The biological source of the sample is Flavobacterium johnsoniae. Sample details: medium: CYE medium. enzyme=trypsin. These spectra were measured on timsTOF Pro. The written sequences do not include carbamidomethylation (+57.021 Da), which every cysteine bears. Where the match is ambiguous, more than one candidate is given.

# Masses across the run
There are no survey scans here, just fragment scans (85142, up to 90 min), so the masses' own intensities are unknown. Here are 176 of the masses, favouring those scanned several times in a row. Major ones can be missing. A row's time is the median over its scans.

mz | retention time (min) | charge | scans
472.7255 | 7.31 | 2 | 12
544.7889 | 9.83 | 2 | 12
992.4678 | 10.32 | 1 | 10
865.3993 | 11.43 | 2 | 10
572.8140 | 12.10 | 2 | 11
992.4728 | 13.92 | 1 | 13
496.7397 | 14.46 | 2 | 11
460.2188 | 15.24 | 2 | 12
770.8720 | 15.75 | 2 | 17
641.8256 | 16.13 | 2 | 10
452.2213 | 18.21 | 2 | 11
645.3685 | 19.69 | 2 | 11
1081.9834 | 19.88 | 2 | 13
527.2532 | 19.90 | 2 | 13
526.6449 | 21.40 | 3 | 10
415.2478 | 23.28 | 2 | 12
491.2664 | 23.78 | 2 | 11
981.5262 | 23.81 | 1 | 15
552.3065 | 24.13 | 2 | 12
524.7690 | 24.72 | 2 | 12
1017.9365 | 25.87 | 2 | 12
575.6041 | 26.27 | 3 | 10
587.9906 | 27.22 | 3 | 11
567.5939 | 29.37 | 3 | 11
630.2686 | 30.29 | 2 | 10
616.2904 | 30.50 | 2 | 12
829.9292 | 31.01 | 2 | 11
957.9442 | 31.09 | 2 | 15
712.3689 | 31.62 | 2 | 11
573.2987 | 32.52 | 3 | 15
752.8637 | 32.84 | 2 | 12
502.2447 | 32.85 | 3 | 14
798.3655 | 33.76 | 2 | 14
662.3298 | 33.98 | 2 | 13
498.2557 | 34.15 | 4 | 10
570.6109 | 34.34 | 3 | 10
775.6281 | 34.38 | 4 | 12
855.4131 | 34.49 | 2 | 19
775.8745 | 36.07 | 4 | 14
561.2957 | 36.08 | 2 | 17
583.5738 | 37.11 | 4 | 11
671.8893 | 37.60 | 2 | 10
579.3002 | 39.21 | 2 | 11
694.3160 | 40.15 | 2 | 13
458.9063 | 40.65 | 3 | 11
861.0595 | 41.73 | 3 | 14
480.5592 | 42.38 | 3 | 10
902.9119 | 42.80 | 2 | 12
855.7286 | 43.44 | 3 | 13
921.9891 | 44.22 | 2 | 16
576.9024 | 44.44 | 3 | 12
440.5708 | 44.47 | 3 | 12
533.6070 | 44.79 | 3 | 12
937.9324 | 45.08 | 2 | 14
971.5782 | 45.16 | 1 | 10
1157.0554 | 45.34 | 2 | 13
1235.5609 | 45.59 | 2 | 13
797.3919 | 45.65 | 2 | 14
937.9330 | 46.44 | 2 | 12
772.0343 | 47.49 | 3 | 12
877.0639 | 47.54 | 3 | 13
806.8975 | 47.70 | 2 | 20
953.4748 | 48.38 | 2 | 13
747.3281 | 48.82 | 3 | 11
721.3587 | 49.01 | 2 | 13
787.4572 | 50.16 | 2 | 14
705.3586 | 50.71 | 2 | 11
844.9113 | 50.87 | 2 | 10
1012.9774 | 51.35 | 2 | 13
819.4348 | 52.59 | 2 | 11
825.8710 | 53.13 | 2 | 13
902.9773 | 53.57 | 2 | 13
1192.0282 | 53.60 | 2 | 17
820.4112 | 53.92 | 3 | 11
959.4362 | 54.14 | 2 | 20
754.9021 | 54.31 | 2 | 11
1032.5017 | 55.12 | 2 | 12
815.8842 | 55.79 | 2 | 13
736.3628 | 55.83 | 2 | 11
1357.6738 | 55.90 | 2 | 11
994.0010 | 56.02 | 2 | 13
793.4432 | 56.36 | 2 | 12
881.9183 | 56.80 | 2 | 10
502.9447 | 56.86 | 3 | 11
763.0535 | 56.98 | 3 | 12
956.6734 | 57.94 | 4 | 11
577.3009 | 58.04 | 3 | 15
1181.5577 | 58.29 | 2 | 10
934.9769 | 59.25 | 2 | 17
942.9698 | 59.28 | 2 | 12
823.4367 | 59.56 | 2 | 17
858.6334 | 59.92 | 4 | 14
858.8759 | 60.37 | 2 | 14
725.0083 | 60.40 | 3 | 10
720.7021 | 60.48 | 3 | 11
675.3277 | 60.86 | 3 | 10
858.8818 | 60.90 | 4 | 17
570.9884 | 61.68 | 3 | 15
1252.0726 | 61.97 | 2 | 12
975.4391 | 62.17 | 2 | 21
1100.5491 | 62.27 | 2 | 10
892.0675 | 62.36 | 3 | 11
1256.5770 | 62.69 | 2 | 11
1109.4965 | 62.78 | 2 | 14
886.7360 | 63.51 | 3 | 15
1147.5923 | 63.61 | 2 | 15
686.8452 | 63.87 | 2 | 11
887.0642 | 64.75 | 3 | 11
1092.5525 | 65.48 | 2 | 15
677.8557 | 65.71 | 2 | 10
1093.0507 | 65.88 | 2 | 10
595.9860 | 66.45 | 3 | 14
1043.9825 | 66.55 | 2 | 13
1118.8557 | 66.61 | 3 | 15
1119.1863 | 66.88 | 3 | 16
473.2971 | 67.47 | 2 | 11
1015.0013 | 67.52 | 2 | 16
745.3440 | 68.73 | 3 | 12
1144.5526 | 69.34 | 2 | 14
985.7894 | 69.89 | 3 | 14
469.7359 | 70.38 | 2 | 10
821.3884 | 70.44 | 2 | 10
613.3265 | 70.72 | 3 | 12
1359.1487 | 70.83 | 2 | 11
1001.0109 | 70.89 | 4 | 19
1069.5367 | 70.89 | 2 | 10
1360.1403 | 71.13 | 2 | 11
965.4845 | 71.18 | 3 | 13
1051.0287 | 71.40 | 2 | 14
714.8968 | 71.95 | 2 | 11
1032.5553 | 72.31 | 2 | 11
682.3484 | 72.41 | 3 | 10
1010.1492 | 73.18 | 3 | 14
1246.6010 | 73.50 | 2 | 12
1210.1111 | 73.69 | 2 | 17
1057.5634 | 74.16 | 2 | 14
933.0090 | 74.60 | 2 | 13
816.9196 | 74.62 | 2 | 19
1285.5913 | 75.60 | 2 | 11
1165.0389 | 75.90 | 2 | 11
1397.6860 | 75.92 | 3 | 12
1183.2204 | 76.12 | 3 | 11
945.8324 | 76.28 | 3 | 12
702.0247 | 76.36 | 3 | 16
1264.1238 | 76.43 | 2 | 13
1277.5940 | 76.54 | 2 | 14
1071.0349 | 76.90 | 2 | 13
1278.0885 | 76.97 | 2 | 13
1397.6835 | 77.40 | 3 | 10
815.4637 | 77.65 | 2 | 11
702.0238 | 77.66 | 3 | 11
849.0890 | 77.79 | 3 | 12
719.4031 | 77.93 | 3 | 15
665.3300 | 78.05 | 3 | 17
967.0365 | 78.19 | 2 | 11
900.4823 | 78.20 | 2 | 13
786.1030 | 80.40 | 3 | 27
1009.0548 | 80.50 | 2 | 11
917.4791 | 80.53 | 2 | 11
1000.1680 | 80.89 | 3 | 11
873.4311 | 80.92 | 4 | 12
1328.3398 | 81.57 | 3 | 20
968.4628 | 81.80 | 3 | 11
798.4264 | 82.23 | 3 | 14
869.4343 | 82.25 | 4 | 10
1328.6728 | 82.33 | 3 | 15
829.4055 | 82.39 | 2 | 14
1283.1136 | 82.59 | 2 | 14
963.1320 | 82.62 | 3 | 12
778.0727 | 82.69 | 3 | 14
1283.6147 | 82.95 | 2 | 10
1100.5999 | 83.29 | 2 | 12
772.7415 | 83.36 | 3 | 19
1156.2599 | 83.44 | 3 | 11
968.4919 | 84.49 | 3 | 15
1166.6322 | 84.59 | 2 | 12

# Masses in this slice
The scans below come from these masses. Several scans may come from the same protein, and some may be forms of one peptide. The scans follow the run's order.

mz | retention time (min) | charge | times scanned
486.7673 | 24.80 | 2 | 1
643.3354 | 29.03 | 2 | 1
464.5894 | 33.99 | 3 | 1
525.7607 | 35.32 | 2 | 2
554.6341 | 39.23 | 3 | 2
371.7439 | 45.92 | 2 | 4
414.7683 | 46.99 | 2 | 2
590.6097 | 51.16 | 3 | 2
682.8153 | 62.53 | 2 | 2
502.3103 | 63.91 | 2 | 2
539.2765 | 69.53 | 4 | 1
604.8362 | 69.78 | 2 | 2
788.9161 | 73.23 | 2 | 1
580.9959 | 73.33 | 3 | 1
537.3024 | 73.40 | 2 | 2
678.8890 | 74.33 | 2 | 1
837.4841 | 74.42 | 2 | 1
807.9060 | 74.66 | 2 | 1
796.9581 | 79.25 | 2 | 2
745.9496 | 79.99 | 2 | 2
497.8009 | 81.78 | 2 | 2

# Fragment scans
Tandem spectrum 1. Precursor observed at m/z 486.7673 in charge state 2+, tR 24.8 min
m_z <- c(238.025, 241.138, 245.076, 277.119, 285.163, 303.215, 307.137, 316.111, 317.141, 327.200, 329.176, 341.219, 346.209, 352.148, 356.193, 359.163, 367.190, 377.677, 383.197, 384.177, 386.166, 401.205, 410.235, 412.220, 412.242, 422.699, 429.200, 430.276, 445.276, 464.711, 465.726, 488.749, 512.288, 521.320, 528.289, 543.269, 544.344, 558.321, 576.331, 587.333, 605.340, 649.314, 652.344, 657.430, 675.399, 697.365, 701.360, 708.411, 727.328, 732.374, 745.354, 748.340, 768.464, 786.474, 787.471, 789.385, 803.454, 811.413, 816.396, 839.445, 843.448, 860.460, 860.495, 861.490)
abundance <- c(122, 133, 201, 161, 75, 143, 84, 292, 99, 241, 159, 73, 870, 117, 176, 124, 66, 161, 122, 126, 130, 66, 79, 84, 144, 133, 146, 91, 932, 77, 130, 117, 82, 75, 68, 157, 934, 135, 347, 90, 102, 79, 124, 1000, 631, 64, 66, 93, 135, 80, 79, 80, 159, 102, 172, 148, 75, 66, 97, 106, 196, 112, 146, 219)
Peptide call: ADELVVQAK
Confidence: 90%
Source protein: Uncharacterized protein (SAMN05444388_110120, A0A1M5SST7)
Peak identities:
346.209	y(3) +QAK
445.276	y(4) +V
544.344	y(5) +V
657.430	y(6) +L
786.474	y(7) +E
316.111	b(3) +ADE
429.200	b(4) +L
329.176	y(3)-NH3
768.464	y(7)-H2O
401.205	a(4)
327.200	VVQ internal

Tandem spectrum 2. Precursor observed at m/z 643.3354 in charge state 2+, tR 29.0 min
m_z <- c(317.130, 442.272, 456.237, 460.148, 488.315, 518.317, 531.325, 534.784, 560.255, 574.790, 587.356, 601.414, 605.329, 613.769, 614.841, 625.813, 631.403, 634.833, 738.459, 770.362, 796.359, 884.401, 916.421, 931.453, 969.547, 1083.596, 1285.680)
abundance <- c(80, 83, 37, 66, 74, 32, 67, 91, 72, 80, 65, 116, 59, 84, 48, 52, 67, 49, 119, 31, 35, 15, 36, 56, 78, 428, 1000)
Peptide call: AMNSGSHLTVLR
Confidence: 90%
Source protein: tRNA pseudouridine synthase B (truB, Q9RB36)
Peak identities:
488.315	y(4)
601.414	y(5) +L
738.459	y(6) +H
969.547	y(9) +SGS
1083.596	y(10) +N
317.130	b(3) +AMN
634.833	precursor-NH3(2+)

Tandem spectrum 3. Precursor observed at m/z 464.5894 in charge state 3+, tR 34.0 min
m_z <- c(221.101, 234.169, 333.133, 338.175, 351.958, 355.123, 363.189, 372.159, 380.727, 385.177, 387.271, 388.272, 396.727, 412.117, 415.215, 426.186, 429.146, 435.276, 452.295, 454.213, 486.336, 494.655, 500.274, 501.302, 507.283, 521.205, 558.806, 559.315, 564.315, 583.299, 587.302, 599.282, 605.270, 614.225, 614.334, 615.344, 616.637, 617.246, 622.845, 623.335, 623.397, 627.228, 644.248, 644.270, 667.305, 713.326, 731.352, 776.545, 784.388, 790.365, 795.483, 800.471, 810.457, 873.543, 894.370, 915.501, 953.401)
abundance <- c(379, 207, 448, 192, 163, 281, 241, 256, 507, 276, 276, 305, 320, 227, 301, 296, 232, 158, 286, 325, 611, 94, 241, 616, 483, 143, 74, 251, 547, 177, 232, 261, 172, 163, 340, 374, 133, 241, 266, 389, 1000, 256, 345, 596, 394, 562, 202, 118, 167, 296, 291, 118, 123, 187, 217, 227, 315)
Peptide call: FQDQLHHVLVR
Confidence: 99%
Source protein: Acetolactate synthase (SAMN05444388_110124, A0A1M5ST43)
Peak identities:
387.271	y(3) +LVR
486.336	y(4) +V
623.397	y(5) +H
380.727	y(6)(2+) +H
873.543	y(7) +L
501.302	y(8)(2+) +Q
622.845	y(10)(2+) +QD
614.334	y(10)-NH3(2+)

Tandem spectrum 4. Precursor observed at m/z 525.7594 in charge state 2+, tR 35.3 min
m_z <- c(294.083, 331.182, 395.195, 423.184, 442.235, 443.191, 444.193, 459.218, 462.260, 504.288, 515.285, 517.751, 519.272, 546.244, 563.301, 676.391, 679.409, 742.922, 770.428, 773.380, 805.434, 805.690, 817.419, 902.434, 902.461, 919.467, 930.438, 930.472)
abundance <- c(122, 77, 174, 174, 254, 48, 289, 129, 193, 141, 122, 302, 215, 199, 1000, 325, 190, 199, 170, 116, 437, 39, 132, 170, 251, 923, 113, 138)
Peptide call: MNEITDSLK
Confidence: 99%
Source protein: precorrin-2 dehydrogenase (Fjoh_1506, A5FJT8)
Peak identities:
462.260	y(4)
563.301	y(5) +T
676.391	y(6) +I
805.434	y(7) +E
919.467	y(8) +N
902.434	y(8)-NH3

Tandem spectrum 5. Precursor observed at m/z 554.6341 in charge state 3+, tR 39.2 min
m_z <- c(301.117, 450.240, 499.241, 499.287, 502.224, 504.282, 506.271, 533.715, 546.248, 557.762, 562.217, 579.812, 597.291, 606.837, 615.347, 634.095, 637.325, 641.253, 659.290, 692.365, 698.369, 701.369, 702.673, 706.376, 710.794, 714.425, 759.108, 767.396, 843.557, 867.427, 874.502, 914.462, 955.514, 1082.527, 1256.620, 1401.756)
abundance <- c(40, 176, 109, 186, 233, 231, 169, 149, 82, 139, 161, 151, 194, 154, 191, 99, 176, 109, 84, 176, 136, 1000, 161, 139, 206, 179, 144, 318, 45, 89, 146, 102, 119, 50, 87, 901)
Peptide call: FLDGQINELKDNKK
Confidence: 90%
Source protein: Septum formation initiator (SAMN05444388_102650, A0A1M5JS50)
Peak identities:
504.282	y(4)
874.502	y(7) +ELK
615.347	y(10)(2+) +QIN
701.369	y(12)(2+) +DG
579.812	b(10)(2+)
637.325	b(11)(2+) +D
606.837	y(10)-NH3(2+)
692.365	y(12)-H2O(2+)
1256.620	b(11)-NH3
301.117	DGQ internal

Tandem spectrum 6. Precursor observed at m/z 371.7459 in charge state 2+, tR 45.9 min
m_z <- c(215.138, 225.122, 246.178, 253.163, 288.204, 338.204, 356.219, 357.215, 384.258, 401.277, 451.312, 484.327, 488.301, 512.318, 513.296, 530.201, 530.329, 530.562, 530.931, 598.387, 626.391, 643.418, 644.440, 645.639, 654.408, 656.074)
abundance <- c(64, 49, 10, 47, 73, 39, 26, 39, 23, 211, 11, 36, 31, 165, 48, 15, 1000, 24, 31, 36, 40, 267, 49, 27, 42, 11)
Peptide call: VIINVGK
Confidence: 75%
Lower-ranked matches: anything else (25%)
Source protein: DNA phosphorothioation-dependent restriction protein DptF (SAMN05444388_1282, A0A1M5WAE8), if the peptide is right
Peak identities:
530.329	y(5)
643.418	y(6) +I
513.296	y(5)-NH3
626.391	y(6)-NH3

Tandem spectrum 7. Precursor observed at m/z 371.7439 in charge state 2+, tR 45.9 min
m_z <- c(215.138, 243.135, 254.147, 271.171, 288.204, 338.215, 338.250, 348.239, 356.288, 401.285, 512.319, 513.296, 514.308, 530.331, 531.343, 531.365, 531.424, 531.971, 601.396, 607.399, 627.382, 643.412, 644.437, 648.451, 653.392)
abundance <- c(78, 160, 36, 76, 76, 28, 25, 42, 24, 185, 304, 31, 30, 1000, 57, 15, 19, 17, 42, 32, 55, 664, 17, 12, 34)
Peptide call: VIINVGK
Confidence: 75%
Lower-ranked matches: anything else (25%)
Source protein: DNA phosphorothioation-dependent restriction protein DptF (SAMN05444388_1282, A0A1M5WAE8), if the peptide is right
Peak identities:
530.331	y(5)
643.412	y(6) +I
513.296	y(5)-NH3

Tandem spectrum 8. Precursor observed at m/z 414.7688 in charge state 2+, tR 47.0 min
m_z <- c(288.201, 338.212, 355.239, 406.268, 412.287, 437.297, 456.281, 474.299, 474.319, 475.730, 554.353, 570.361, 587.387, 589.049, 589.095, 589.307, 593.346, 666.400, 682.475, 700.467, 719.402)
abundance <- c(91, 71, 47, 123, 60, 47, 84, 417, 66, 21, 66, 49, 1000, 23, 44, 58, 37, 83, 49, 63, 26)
Peptide call: QILVSIR
Confidence: 85%
Lower-ranked matches: QILISVR (10%)
Source protein: Uncharacterized protein (SAMN05444388_110120, A0A1M5SST7)
Peak identities (top candidate):
288.201	y(2) +IR
474.299	y(4) +VS
587.387	y(5) +L
700.467	y(6) +I
355.239	b(3) +QIL
570.361	y(5)-NH3
338.212	b(3)-NH3

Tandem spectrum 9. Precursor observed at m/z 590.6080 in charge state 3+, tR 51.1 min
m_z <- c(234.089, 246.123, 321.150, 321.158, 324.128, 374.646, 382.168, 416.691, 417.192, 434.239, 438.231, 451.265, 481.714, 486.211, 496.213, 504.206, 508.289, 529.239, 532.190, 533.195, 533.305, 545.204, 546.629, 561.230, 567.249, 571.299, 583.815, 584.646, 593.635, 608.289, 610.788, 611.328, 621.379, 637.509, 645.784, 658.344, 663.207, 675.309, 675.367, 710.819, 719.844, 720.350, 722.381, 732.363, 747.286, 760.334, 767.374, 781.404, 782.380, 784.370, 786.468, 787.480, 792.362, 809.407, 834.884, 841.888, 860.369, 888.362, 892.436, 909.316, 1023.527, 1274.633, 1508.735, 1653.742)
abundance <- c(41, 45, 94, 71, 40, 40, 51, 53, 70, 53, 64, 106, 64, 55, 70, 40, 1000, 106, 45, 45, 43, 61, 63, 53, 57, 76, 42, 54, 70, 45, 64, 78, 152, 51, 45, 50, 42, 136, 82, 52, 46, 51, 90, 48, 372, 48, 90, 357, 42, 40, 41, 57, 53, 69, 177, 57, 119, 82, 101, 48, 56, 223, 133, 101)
Peptide call: TCAYHNIECIGIYR
Confidence: 99%
Source protein: ATP-dependent 6-phosphofructokinase (pfkA, A5FB25)
Peak identities:
451.265	y(3) +IYR
508.289	y(4) +G
621.379	y(5) +I
781.404	y(6) +C
1023.527	y(8) +IE
1274.633	y(10) +HN
1508.735	y(12) +AY
834.884	y(13)(2+) +C
747.286	b(6)
860.369	b(7) +I
321.158	y(2)-NH3
434.239	y(3)-NH3
892.436	y(7)-H2O
486.211	b(8)-H2O(2+)
234.089	a(2)

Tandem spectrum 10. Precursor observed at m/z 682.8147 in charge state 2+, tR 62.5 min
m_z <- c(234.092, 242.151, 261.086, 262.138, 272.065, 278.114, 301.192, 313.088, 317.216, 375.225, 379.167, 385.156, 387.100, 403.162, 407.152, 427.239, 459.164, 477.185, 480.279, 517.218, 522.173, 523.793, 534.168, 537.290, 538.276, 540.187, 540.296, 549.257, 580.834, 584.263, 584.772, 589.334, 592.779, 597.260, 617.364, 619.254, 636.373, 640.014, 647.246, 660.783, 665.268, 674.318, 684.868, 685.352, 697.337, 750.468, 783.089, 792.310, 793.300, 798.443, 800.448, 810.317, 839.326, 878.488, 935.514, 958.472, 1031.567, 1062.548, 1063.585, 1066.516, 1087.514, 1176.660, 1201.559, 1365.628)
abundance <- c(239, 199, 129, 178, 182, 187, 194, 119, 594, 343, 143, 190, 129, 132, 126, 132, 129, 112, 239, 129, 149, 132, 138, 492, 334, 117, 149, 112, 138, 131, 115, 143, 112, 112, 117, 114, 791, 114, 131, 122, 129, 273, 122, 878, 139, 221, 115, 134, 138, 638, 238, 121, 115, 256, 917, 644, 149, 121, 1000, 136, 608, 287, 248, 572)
Peptide call: YNECIFYLDK
Confidence: 99%
Source protein: Uncharacterized protein (SAMN05444388_110120, A0A1M5SST7)
Peak identities:
262.138	y(2) +DK
375.225	y(3) +L
685.352	y(5) +FY
798.443	y(6) +I
958.472	y(7) +C
1087.514	y(8) +E
1201.559	y(9) +N
278.114	b(2) +YN
407.152	b(3) +E
261.086	b(2)-NH3
810.317	b(6)-NH3
379.167	a(3)
Likely also present: SVIQGEIGVYGIK, 2+, precursor 681.88. Ions: y(3) 317.216, y(4) 480.279, y(6) 636.373, y(10) 1063.585, y(11) 1176.660

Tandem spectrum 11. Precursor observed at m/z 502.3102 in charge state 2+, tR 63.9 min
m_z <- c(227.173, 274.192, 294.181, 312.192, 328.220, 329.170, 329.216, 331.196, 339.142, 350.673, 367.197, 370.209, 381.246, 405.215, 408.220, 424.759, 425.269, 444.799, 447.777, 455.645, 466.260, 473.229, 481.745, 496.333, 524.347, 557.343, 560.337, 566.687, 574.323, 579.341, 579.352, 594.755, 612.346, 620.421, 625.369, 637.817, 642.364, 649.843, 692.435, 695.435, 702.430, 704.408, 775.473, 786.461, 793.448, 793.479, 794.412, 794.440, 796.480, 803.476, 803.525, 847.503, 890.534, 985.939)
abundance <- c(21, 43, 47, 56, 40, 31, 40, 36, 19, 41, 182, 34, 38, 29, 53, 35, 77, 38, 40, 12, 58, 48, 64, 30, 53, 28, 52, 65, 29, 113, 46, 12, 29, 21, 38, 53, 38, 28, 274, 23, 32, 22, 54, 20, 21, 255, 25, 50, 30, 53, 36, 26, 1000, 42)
Peptide call: TPIIFLTAK
Confidence: 80%
Lower-ranked matches: anything else (20%)
Source protein: DNA-binding response regulator (BKM63_17930, A0A1J7CM60), if the peptide is right
Peak identities:
579.352	y(5)
692.435	y(6) +I
312.192	b(3) +TPI
425.269	b(4) +I
786.461	b(7) +FLT
294.181	b(3)-H2O

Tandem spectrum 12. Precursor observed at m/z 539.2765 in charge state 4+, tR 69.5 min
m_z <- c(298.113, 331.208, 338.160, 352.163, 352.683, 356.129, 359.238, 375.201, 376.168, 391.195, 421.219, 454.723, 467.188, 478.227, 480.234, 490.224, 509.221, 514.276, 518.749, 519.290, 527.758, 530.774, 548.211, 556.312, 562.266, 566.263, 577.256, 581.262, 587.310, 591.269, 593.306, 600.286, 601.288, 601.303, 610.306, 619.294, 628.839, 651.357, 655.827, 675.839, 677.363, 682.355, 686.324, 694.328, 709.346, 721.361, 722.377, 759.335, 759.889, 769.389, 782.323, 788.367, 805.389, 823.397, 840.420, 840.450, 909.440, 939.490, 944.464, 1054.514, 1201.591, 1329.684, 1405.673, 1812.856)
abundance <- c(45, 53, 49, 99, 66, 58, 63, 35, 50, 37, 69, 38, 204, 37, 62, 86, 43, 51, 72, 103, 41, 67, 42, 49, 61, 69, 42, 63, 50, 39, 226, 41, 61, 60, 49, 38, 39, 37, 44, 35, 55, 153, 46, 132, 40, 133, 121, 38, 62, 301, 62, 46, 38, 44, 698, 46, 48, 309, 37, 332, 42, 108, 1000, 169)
Peptide call: not identified

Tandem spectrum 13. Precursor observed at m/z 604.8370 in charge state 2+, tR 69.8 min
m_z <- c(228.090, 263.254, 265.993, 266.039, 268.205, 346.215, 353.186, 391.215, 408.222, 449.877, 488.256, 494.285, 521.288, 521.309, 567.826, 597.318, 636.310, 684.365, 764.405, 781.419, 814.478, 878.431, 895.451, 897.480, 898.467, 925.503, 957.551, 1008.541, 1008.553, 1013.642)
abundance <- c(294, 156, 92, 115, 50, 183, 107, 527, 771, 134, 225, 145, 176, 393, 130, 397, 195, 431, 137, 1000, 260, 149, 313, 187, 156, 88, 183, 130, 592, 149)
Peptide call: SILNPYLFNK
Confidence: 99%
Source protein: Restriction endonuclease type IV Mrr domain-containing protein (Fjoh_3574, A5FDZ1)
Peak identities:
408.222	y(3) +FNK
521.309	y(4) +L
684.365	y(5) +Y
781.419	y(6) +P
391.215	y(6)(2+)
895.451	y(7) +N
1008.553	y(8) +L
764.405	y(6)-NH3
878.431	y(7)-NH3

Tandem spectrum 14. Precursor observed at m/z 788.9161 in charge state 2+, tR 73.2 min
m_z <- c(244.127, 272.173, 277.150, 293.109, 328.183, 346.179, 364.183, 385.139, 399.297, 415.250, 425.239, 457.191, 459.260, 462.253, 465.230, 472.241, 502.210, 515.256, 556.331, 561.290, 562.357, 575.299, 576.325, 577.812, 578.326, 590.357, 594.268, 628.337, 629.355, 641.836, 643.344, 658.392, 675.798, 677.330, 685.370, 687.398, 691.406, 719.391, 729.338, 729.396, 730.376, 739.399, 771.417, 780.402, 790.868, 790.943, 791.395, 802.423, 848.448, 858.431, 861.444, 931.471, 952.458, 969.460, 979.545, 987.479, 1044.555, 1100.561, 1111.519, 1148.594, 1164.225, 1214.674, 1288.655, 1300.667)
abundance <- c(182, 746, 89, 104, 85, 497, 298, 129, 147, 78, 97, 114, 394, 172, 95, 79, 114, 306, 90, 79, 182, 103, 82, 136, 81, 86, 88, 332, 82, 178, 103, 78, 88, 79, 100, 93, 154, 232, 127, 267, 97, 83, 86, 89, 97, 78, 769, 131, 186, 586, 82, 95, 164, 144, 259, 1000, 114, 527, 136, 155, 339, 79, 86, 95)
Peptide call: YLSLLEETIQDPR
Confidence: 99%
Source protein: Uncharacterized protein (SAMN05444388_110120, A0A1M5SST7)
Peak identities:
272.173	y(2) +PR
515.256	y(4) +QD
628.337	y(5) +I
729.396	y(6) +T
858.431	y(7) +E
987.479	y(8) +E
1100.561	y(9) +L
1300.667	y(11) +SL
277.150	b(2) +YL
364.183	b(3) +S
590.357	b(5) +LL
719.391	b(6) +E
848.448	b(7) +E
969.460	y(8)-H2O
641.836	y(11)-H2O(2+)
346.179	b(3)-H2O
459.260	b(4)-H2O
931.471	b(8)-H2O
1044.555	b(9)-H2O
1288.655	b(11)-NH3
562.357	a(5)
691.406	a(6)
780.402	precursor-NH3(2+)
472.241	ETIQ internal

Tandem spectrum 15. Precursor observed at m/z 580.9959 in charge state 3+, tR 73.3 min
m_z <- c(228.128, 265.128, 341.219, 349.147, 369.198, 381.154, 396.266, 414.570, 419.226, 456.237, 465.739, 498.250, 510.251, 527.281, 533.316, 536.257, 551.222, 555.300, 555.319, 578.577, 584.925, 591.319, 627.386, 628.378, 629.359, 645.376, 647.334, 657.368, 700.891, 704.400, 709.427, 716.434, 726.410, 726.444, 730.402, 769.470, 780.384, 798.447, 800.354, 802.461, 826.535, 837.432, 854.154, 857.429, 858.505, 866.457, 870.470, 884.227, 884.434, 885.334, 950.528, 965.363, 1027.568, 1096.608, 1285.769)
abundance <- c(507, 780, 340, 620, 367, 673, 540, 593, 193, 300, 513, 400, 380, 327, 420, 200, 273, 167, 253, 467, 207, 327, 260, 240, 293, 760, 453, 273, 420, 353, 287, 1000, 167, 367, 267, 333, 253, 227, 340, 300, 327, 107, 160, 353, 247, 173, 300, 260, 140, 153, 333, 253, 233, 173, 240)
Peptide call: LNLDKVAEAAALINSAK
Confidence: 90%
Source protein: Acetolactate synthase (SAMN05444388_110124, A0A1M5ST43)
Peak identities:
419.226	y(4)
716.434	y(7) +ALI
858.505	y(9) +AA
1285.769	y(13)
700.891	y(14)(2+) +D
341.219	b(3) +LNL
456.237	b(4) +D
1096.608	b(11)
627.386	y(6)-H2O
628.378	y(6)-NH3
769.470	y(8)-H2O
866.457	b(8)-NH3

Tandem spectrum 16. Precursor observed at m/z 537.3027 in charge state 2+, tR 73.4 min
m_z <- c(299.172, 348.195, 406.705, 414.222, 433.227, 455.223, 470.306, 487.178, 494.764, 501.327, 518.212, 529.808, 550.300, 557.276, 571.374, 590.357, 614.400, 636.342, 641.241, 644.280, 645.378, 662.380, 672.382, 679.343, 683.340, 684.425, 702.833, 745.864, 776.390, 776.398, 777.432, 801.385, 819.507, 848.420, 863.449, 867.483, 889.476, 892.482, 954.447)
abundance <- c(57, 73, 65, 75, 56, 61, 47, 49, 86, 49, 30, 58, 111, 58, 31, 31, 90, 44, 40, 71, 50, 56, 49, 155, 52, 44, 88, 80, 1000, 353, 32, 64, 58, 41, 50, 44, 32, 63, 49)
Peptide call: IALPEIDFR
Confidence: 99%
Source protein: tRNA pseudouridine synthase B (truB, Q9RB36)
Peak identities:
550.300	y(4)
679.343	y(5) +E
776.390	y(6) +P
889.476	y(7) +L

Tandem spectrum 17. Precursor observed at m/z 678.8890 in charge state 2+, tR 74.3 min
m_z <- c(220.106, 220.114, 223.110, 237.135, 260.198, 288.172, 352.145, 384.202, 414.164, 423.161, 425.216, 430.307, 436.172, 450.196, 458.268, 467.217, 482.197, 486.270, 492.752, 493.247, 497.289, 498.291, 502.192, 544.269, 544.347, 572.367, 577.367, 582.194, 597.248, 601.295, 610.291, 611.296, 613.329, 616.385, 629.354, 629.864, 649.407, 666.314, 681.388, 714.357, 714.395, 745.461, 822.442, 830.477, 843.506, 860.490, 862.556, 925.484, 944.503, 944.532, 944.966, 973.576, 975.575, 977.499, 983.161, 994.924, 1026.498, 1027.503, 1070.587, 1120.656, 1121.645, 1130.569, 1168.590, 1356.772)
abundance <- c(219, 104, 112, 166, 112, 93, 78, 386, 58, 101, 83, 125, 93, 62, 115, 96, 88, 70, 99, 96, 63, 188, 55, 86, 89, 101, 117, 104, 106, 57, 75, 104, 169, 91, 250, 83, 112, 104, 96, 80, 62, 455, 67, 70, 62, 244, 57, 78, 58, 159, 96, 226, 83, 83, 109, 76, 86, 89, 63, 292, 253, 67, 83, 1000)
Peptide call: VHFIDPAFGLLK
Confidence: 99%
Source protein: SnoaL-like domain-containing protein (SAMN05444388_11556, A0A1M5UZJ3)
Peak identities:
260.198	y(2) +LK
430.307	y(4) +GL
577.367	y(5) +F
745.461	y(7) +PA
860.490	y(8) +D
973.576	y(9) +I
1120.656	y(10) +F
629.354	y(11)(2+) +H
237.135	b(2) +VH
384.202	b(3) +F
497.289	b(4) +I
492.752	b(9)(2+)
1356.772	precursor
486.270	PAFGL internal

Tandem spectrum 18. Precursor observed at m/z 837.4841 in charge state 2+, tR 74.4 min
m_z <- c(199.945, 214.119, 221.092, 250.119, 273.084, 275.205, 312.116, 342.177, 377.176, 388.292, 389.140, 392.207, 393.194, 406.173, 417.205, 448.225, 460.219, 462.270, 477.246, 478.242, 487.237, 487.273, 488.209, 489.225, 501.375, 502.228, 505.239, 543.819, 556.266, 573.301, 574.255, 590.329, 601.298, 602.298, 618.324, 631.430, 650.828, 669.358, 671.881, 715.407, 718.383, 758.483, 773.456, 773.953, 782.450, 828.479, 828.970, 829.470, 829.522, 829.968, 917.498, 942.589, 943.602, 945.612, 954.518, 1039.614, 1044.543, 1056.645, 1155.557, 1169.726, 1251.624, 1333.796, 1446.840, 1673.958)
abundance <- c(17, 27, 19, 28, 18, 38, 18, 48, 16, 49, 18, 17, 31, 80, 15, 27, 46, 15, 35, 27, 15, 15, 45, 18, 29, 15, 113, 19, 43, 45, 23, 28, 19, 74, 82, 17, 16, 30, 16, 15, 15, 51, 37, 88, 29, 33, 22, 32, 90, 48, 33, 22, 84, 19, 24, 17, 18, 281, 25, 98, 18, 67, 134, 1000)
Peptide call: GAVNYINLAQEIIKK
Confidence: 99%
Source protein: Chromosome partitioning protein (SAMN05444388_103185, A0A1M7DNX8)
Peak identities:
275.205	y(2) +KK
388.292	y(3) +I
501.375	y(4) +I
758.483	y(6) +QE
829.522	y(7) +A
942.589	y(8) +L
1056.645	y(9) +N
1169.726	y(10) +I
1446.840	y(12) +NY
773.456	y(13)(2+) +V
342.177	b(4)
505.239	b(5) +Y
618.324	b(6) +I
1044.543	b(10)
1039.614	y(9)-NH3
715.407	y(12)-NH3(2+)
487.237	b(5)-H2O
488.209	b(5)-NH3
601.298	b(6)-NH3
1155.557	b(11)-H2O
477.246	a(5)
590.329	a(6)
828.479	precursor-H2O(2+)
828.970	precursor-NH3(2+)
1673.958	precursor
829.470	precursor-NH3(2+)+i
829.968	precursor-NH3(2+)+2i

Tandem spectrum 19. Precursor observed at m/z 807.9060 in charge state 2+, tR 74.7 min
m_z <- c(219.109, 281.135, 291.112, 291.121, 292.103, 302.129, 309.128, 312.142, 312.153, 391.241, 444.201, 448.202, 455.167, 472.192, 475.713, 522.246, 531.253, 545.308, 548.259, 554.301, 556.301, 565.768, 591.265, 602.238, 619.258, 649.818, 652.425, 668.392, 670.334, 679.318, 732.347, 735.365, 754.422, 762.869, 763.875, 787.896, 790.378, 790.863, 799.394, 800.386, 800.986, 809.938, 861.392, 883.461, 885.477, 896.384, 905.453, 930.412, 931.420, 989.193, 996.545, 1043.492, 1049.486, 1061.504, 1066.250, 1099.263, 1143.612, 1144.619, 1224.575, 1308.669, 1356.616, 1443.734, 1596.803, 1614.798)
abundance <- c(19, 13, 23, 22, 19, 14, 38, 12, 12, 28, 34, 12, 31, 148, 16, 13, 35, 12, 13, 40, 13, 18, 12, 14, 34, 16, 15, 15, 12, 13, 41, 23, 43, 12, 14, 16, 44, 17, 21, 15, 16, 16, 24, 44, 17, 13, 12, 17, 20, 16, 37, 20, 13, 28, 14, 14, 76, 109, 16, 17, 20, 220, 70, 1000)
Peptide call: GNHYFLESLYMLK
Confidence: 99%
Source protein: Uncharacterized protein (SAMN05444388_110120, A0A1M5SST7)
Peak identities:
391.241	y(3) +MLK
554.301	y(4) +Y
754.422	y(6) +SL
883.461	y(7) +E
996.545	y(8) +L
1143.612	y(9) +F
1443.734	y(11) +HY
309.128	b(3) +GNH
472.192	b(4) +Y
619.258	b(5) +F
732.347	b(6) +L
861.392	b(7) +E
1061.504	b(9) +SL
531.253	b(9)(2+)
1224.575	b(10) +Y
291.121	b(3)-H2O
292.103	b(3)-NH3
455.167	b(4)-NH3
602.238	b(5)-NH3
930.412	b(8)-H2O
1043.492	b(9)-H2O
522.246	b(9)-H2O(2+)
281.135	a(3)
444.201	a(4)
591.265	a(5)
799.394	precursor-NH3(2+)
1614.798	precursor

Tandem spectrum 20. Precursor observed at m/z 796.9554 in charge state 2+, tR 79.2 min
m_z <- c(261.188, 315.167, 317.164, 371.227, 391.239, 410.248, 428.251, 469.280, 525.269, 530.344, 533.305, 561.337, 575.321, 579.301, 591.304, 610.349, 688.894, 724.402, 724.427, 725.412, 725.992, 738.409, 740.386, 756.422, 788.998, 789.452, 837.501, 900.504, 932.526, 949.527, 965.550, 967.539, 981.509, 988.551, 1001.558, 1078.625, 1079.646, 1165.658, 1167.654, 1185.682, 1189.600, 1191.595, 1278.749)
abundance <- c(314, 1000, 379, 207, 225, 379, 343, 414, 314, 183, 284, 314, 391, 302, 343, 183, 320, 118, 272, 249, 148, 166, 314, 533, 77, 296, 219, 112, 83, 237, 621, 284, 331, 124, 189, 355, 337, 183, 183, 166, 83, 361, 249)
Peptide call: LSNLSLQLYGIMLK
Confidence: 99%
Source protein: Uncharacterized protein (SAMN05444388_110120, A0A1M5SST7)
Peak identities:
391.239	y(3) +MLK
561.337	y(5) +GI
724.402	y(6) +Y
837.501	y(7) +L
965.550	y(8) +Q
1078.625	y(9) +L
1165.658	y(10) +S
1278.749	y(11) +L
315.167	b(3) +LSN
428.251	b(4) +L
756.422	b(7) +SLQ
410.248	b(4)-H2O
610.349	b(6)-H2O
738.409	b(7)-H2O

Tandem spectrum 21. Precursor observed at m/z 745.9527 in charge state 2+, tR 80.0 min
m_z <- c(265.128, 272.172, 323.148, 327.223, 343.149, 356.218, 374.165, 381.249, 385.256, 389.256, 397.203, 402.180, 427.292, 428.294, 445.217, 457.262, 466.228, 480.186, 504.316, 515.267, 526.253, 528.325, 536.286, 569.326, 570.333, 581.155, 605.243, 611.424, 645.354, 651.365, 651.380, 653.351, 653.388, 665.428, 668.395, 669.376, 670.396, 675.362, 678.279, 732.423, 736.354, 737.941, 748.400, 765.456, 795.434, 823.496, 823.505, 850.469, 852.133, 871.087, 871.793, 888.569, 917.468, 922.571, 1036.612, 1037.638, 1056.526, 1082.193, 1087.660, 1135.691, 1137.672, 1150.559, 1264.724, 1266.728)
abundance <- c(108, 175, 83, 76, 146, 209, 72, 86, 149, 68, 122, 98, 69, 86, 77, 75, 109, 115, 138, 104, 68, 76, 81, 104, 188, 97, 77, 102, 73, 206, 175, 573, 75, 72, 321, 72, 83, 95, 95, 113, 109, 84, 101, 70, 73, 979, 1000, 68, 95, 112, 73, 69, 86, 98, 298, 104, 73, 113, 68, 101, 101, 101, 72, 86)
Peptide call: LIEVNVPDLLLPR
Confidence: 99%
Source protein: Candidate polysaccharide-forming beta-glycosyltransferase Glycosyltransferase family 2 (Fjoh_3921, A5FCY6)
Peak identities:
272.172	y(2) +PR
385.256	y(3) +L
611.424	y(5) +LL
823.505	y(7) +PD
922.571	y(8) +V
1036.612	y(9) +N
1135.691	y(10) +V
1264.724	y(11) +E
356.218	b(3) +LIE
569.326	b(5) +VN
668.395	b(6) +V
765.456	b(7) +P
651.365	b(6)-NH3

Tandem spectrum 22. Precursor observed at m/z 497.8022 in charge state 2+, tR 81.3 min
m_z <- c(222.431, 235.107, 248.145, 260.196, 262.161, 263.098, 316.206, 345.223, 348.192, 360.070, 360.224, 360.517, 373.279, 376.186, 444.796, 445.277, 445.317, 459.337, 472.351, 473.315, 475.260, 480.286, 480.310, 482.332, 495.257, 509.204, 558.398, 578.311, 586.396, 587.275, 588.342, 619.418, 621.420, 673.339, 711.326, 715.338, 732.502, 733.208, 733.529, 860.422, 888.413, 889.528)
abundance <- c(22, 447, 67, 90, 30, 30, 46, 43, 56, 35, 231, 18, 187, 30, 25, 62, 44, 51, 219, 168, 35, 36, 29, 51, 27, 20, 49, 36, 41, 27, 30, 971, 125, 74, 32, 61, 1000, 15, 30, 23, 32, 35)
Peptide call: DFLFVLIK
Confidence: 99%
Source protein: Uncharacterized protein (SAMN05444388_110120, A0A1M5SST7)
Peak identities:
260.196	y(2) +IK
373.279	y(3) +L
472.351	y(4) +V
619.418	y(5) +F
732.502	y(6) +L
263.098	b(2) +DF
376.186	b(3) +L
235.107	a(2)
348.192	a(3)
473.315	LFVL internal

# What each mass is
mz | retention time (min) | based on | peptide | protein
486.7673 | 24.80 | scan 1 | ADELVVQAK | Uncharacterized protein (A0A1M5SST7)
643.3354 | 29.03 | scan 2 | AMNSGSHLTVLR | truB
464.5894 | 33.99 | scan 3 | FQDQLHHVLVR | Acetolactate synthase (A0A1M5ST43)
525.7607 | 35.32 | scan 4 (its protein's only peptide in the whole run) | MNEITDSLK | precorrin-2 dehydrogenase (A5FJT8) (rests on one peptide)
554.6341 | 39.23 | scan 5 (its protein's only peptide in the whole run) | FLDGQINELKDNKK | Septum formation initiator (A0A1M5JS50) (rests on one peptide)
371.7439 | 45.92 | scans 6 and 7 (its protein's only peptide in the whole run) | VIINVGK (uncertain) | DNA phosphorothioation-dependent restriction protein DptF (A0A1M5WAE8), if the peptide is right (rests on one peptide)
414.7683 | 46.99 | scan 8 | QILVSIR | Uncharacterized protein (A0A1M5SST7)
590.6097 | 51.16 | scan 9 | TCAYHNIECIGIYR | pfkA
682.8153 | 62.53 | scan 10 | YNECIFYLDK | Uncharacterized protein (A0A1M5SST7)
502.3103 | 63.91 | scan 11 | TPIIFLTAK (uncertain) | DNA-binding response regulator (A0A1J7CM60), if the peptide is right
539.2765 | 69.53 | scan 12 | unassigned | -
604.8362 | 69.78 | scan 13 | SILNPYLFNK | Restriction endonuclease type IV Mrr domain-containing protein (A5FDZ1)
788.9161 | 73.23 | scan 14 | YLSLLEETIQDPR | Uncharacterized protein (A0A1M5SST7)
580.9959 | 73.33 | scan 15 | LNLDKVAEAAALINSAK | Acetolactate synthase (A0A1M5ST43)
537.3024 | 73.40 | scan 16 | IALPEIDFR | truB
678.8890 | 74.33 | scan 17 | VHFIDPAFGLLK | SnoaL-like domain-containing protein (A0A1M5UZJ3)
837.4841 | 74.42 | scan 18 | GAVNYINLAQEIIKK | Chromosome partitioning protein (A0A1M7DNX8)
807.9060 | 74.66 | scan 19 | GNHYFLESLYMLK | Uncharacterized protein (A0A1M5SST7)
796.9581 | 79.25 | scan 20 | LSNLSLQLYGIMLK | Uncharacterized protein (A0A1M5SST7)
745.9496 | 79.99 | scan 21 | LIEVNVPDLLLPR | Candidate polysaccharide-forming beta-glycosyltransferase Glycosyltransferase family 2 (A5FCY6)
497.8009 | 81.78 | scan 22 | DFLFVLIK | Uncharacterized protein (A0A1M5SST7)

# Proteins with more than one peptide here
- Scans 1, 8, 10, 14, 19, 20 and 22: 7 peptides of Uncharacterized protein (SAMN05444388_110120, A0A1M5SST7). These scans cover residues 7-14, 78-84, 158-166, 178-191, 273-285, 293-305 and 377-386 of its 514 residues.
- Scans 2 and 16: 2 peptides of tRNA pseudouridine synthase B (truB, Q9RB36). These scans cover residues 168-176 and 195-206 of its 229 residues.
- Scans 3 and 15: 2 peptides of Acetolactate synthase (SAMN05444388_110124, A0A1M5ST43). These scans cover residues 42-52 and 192-208 of its 564 residues.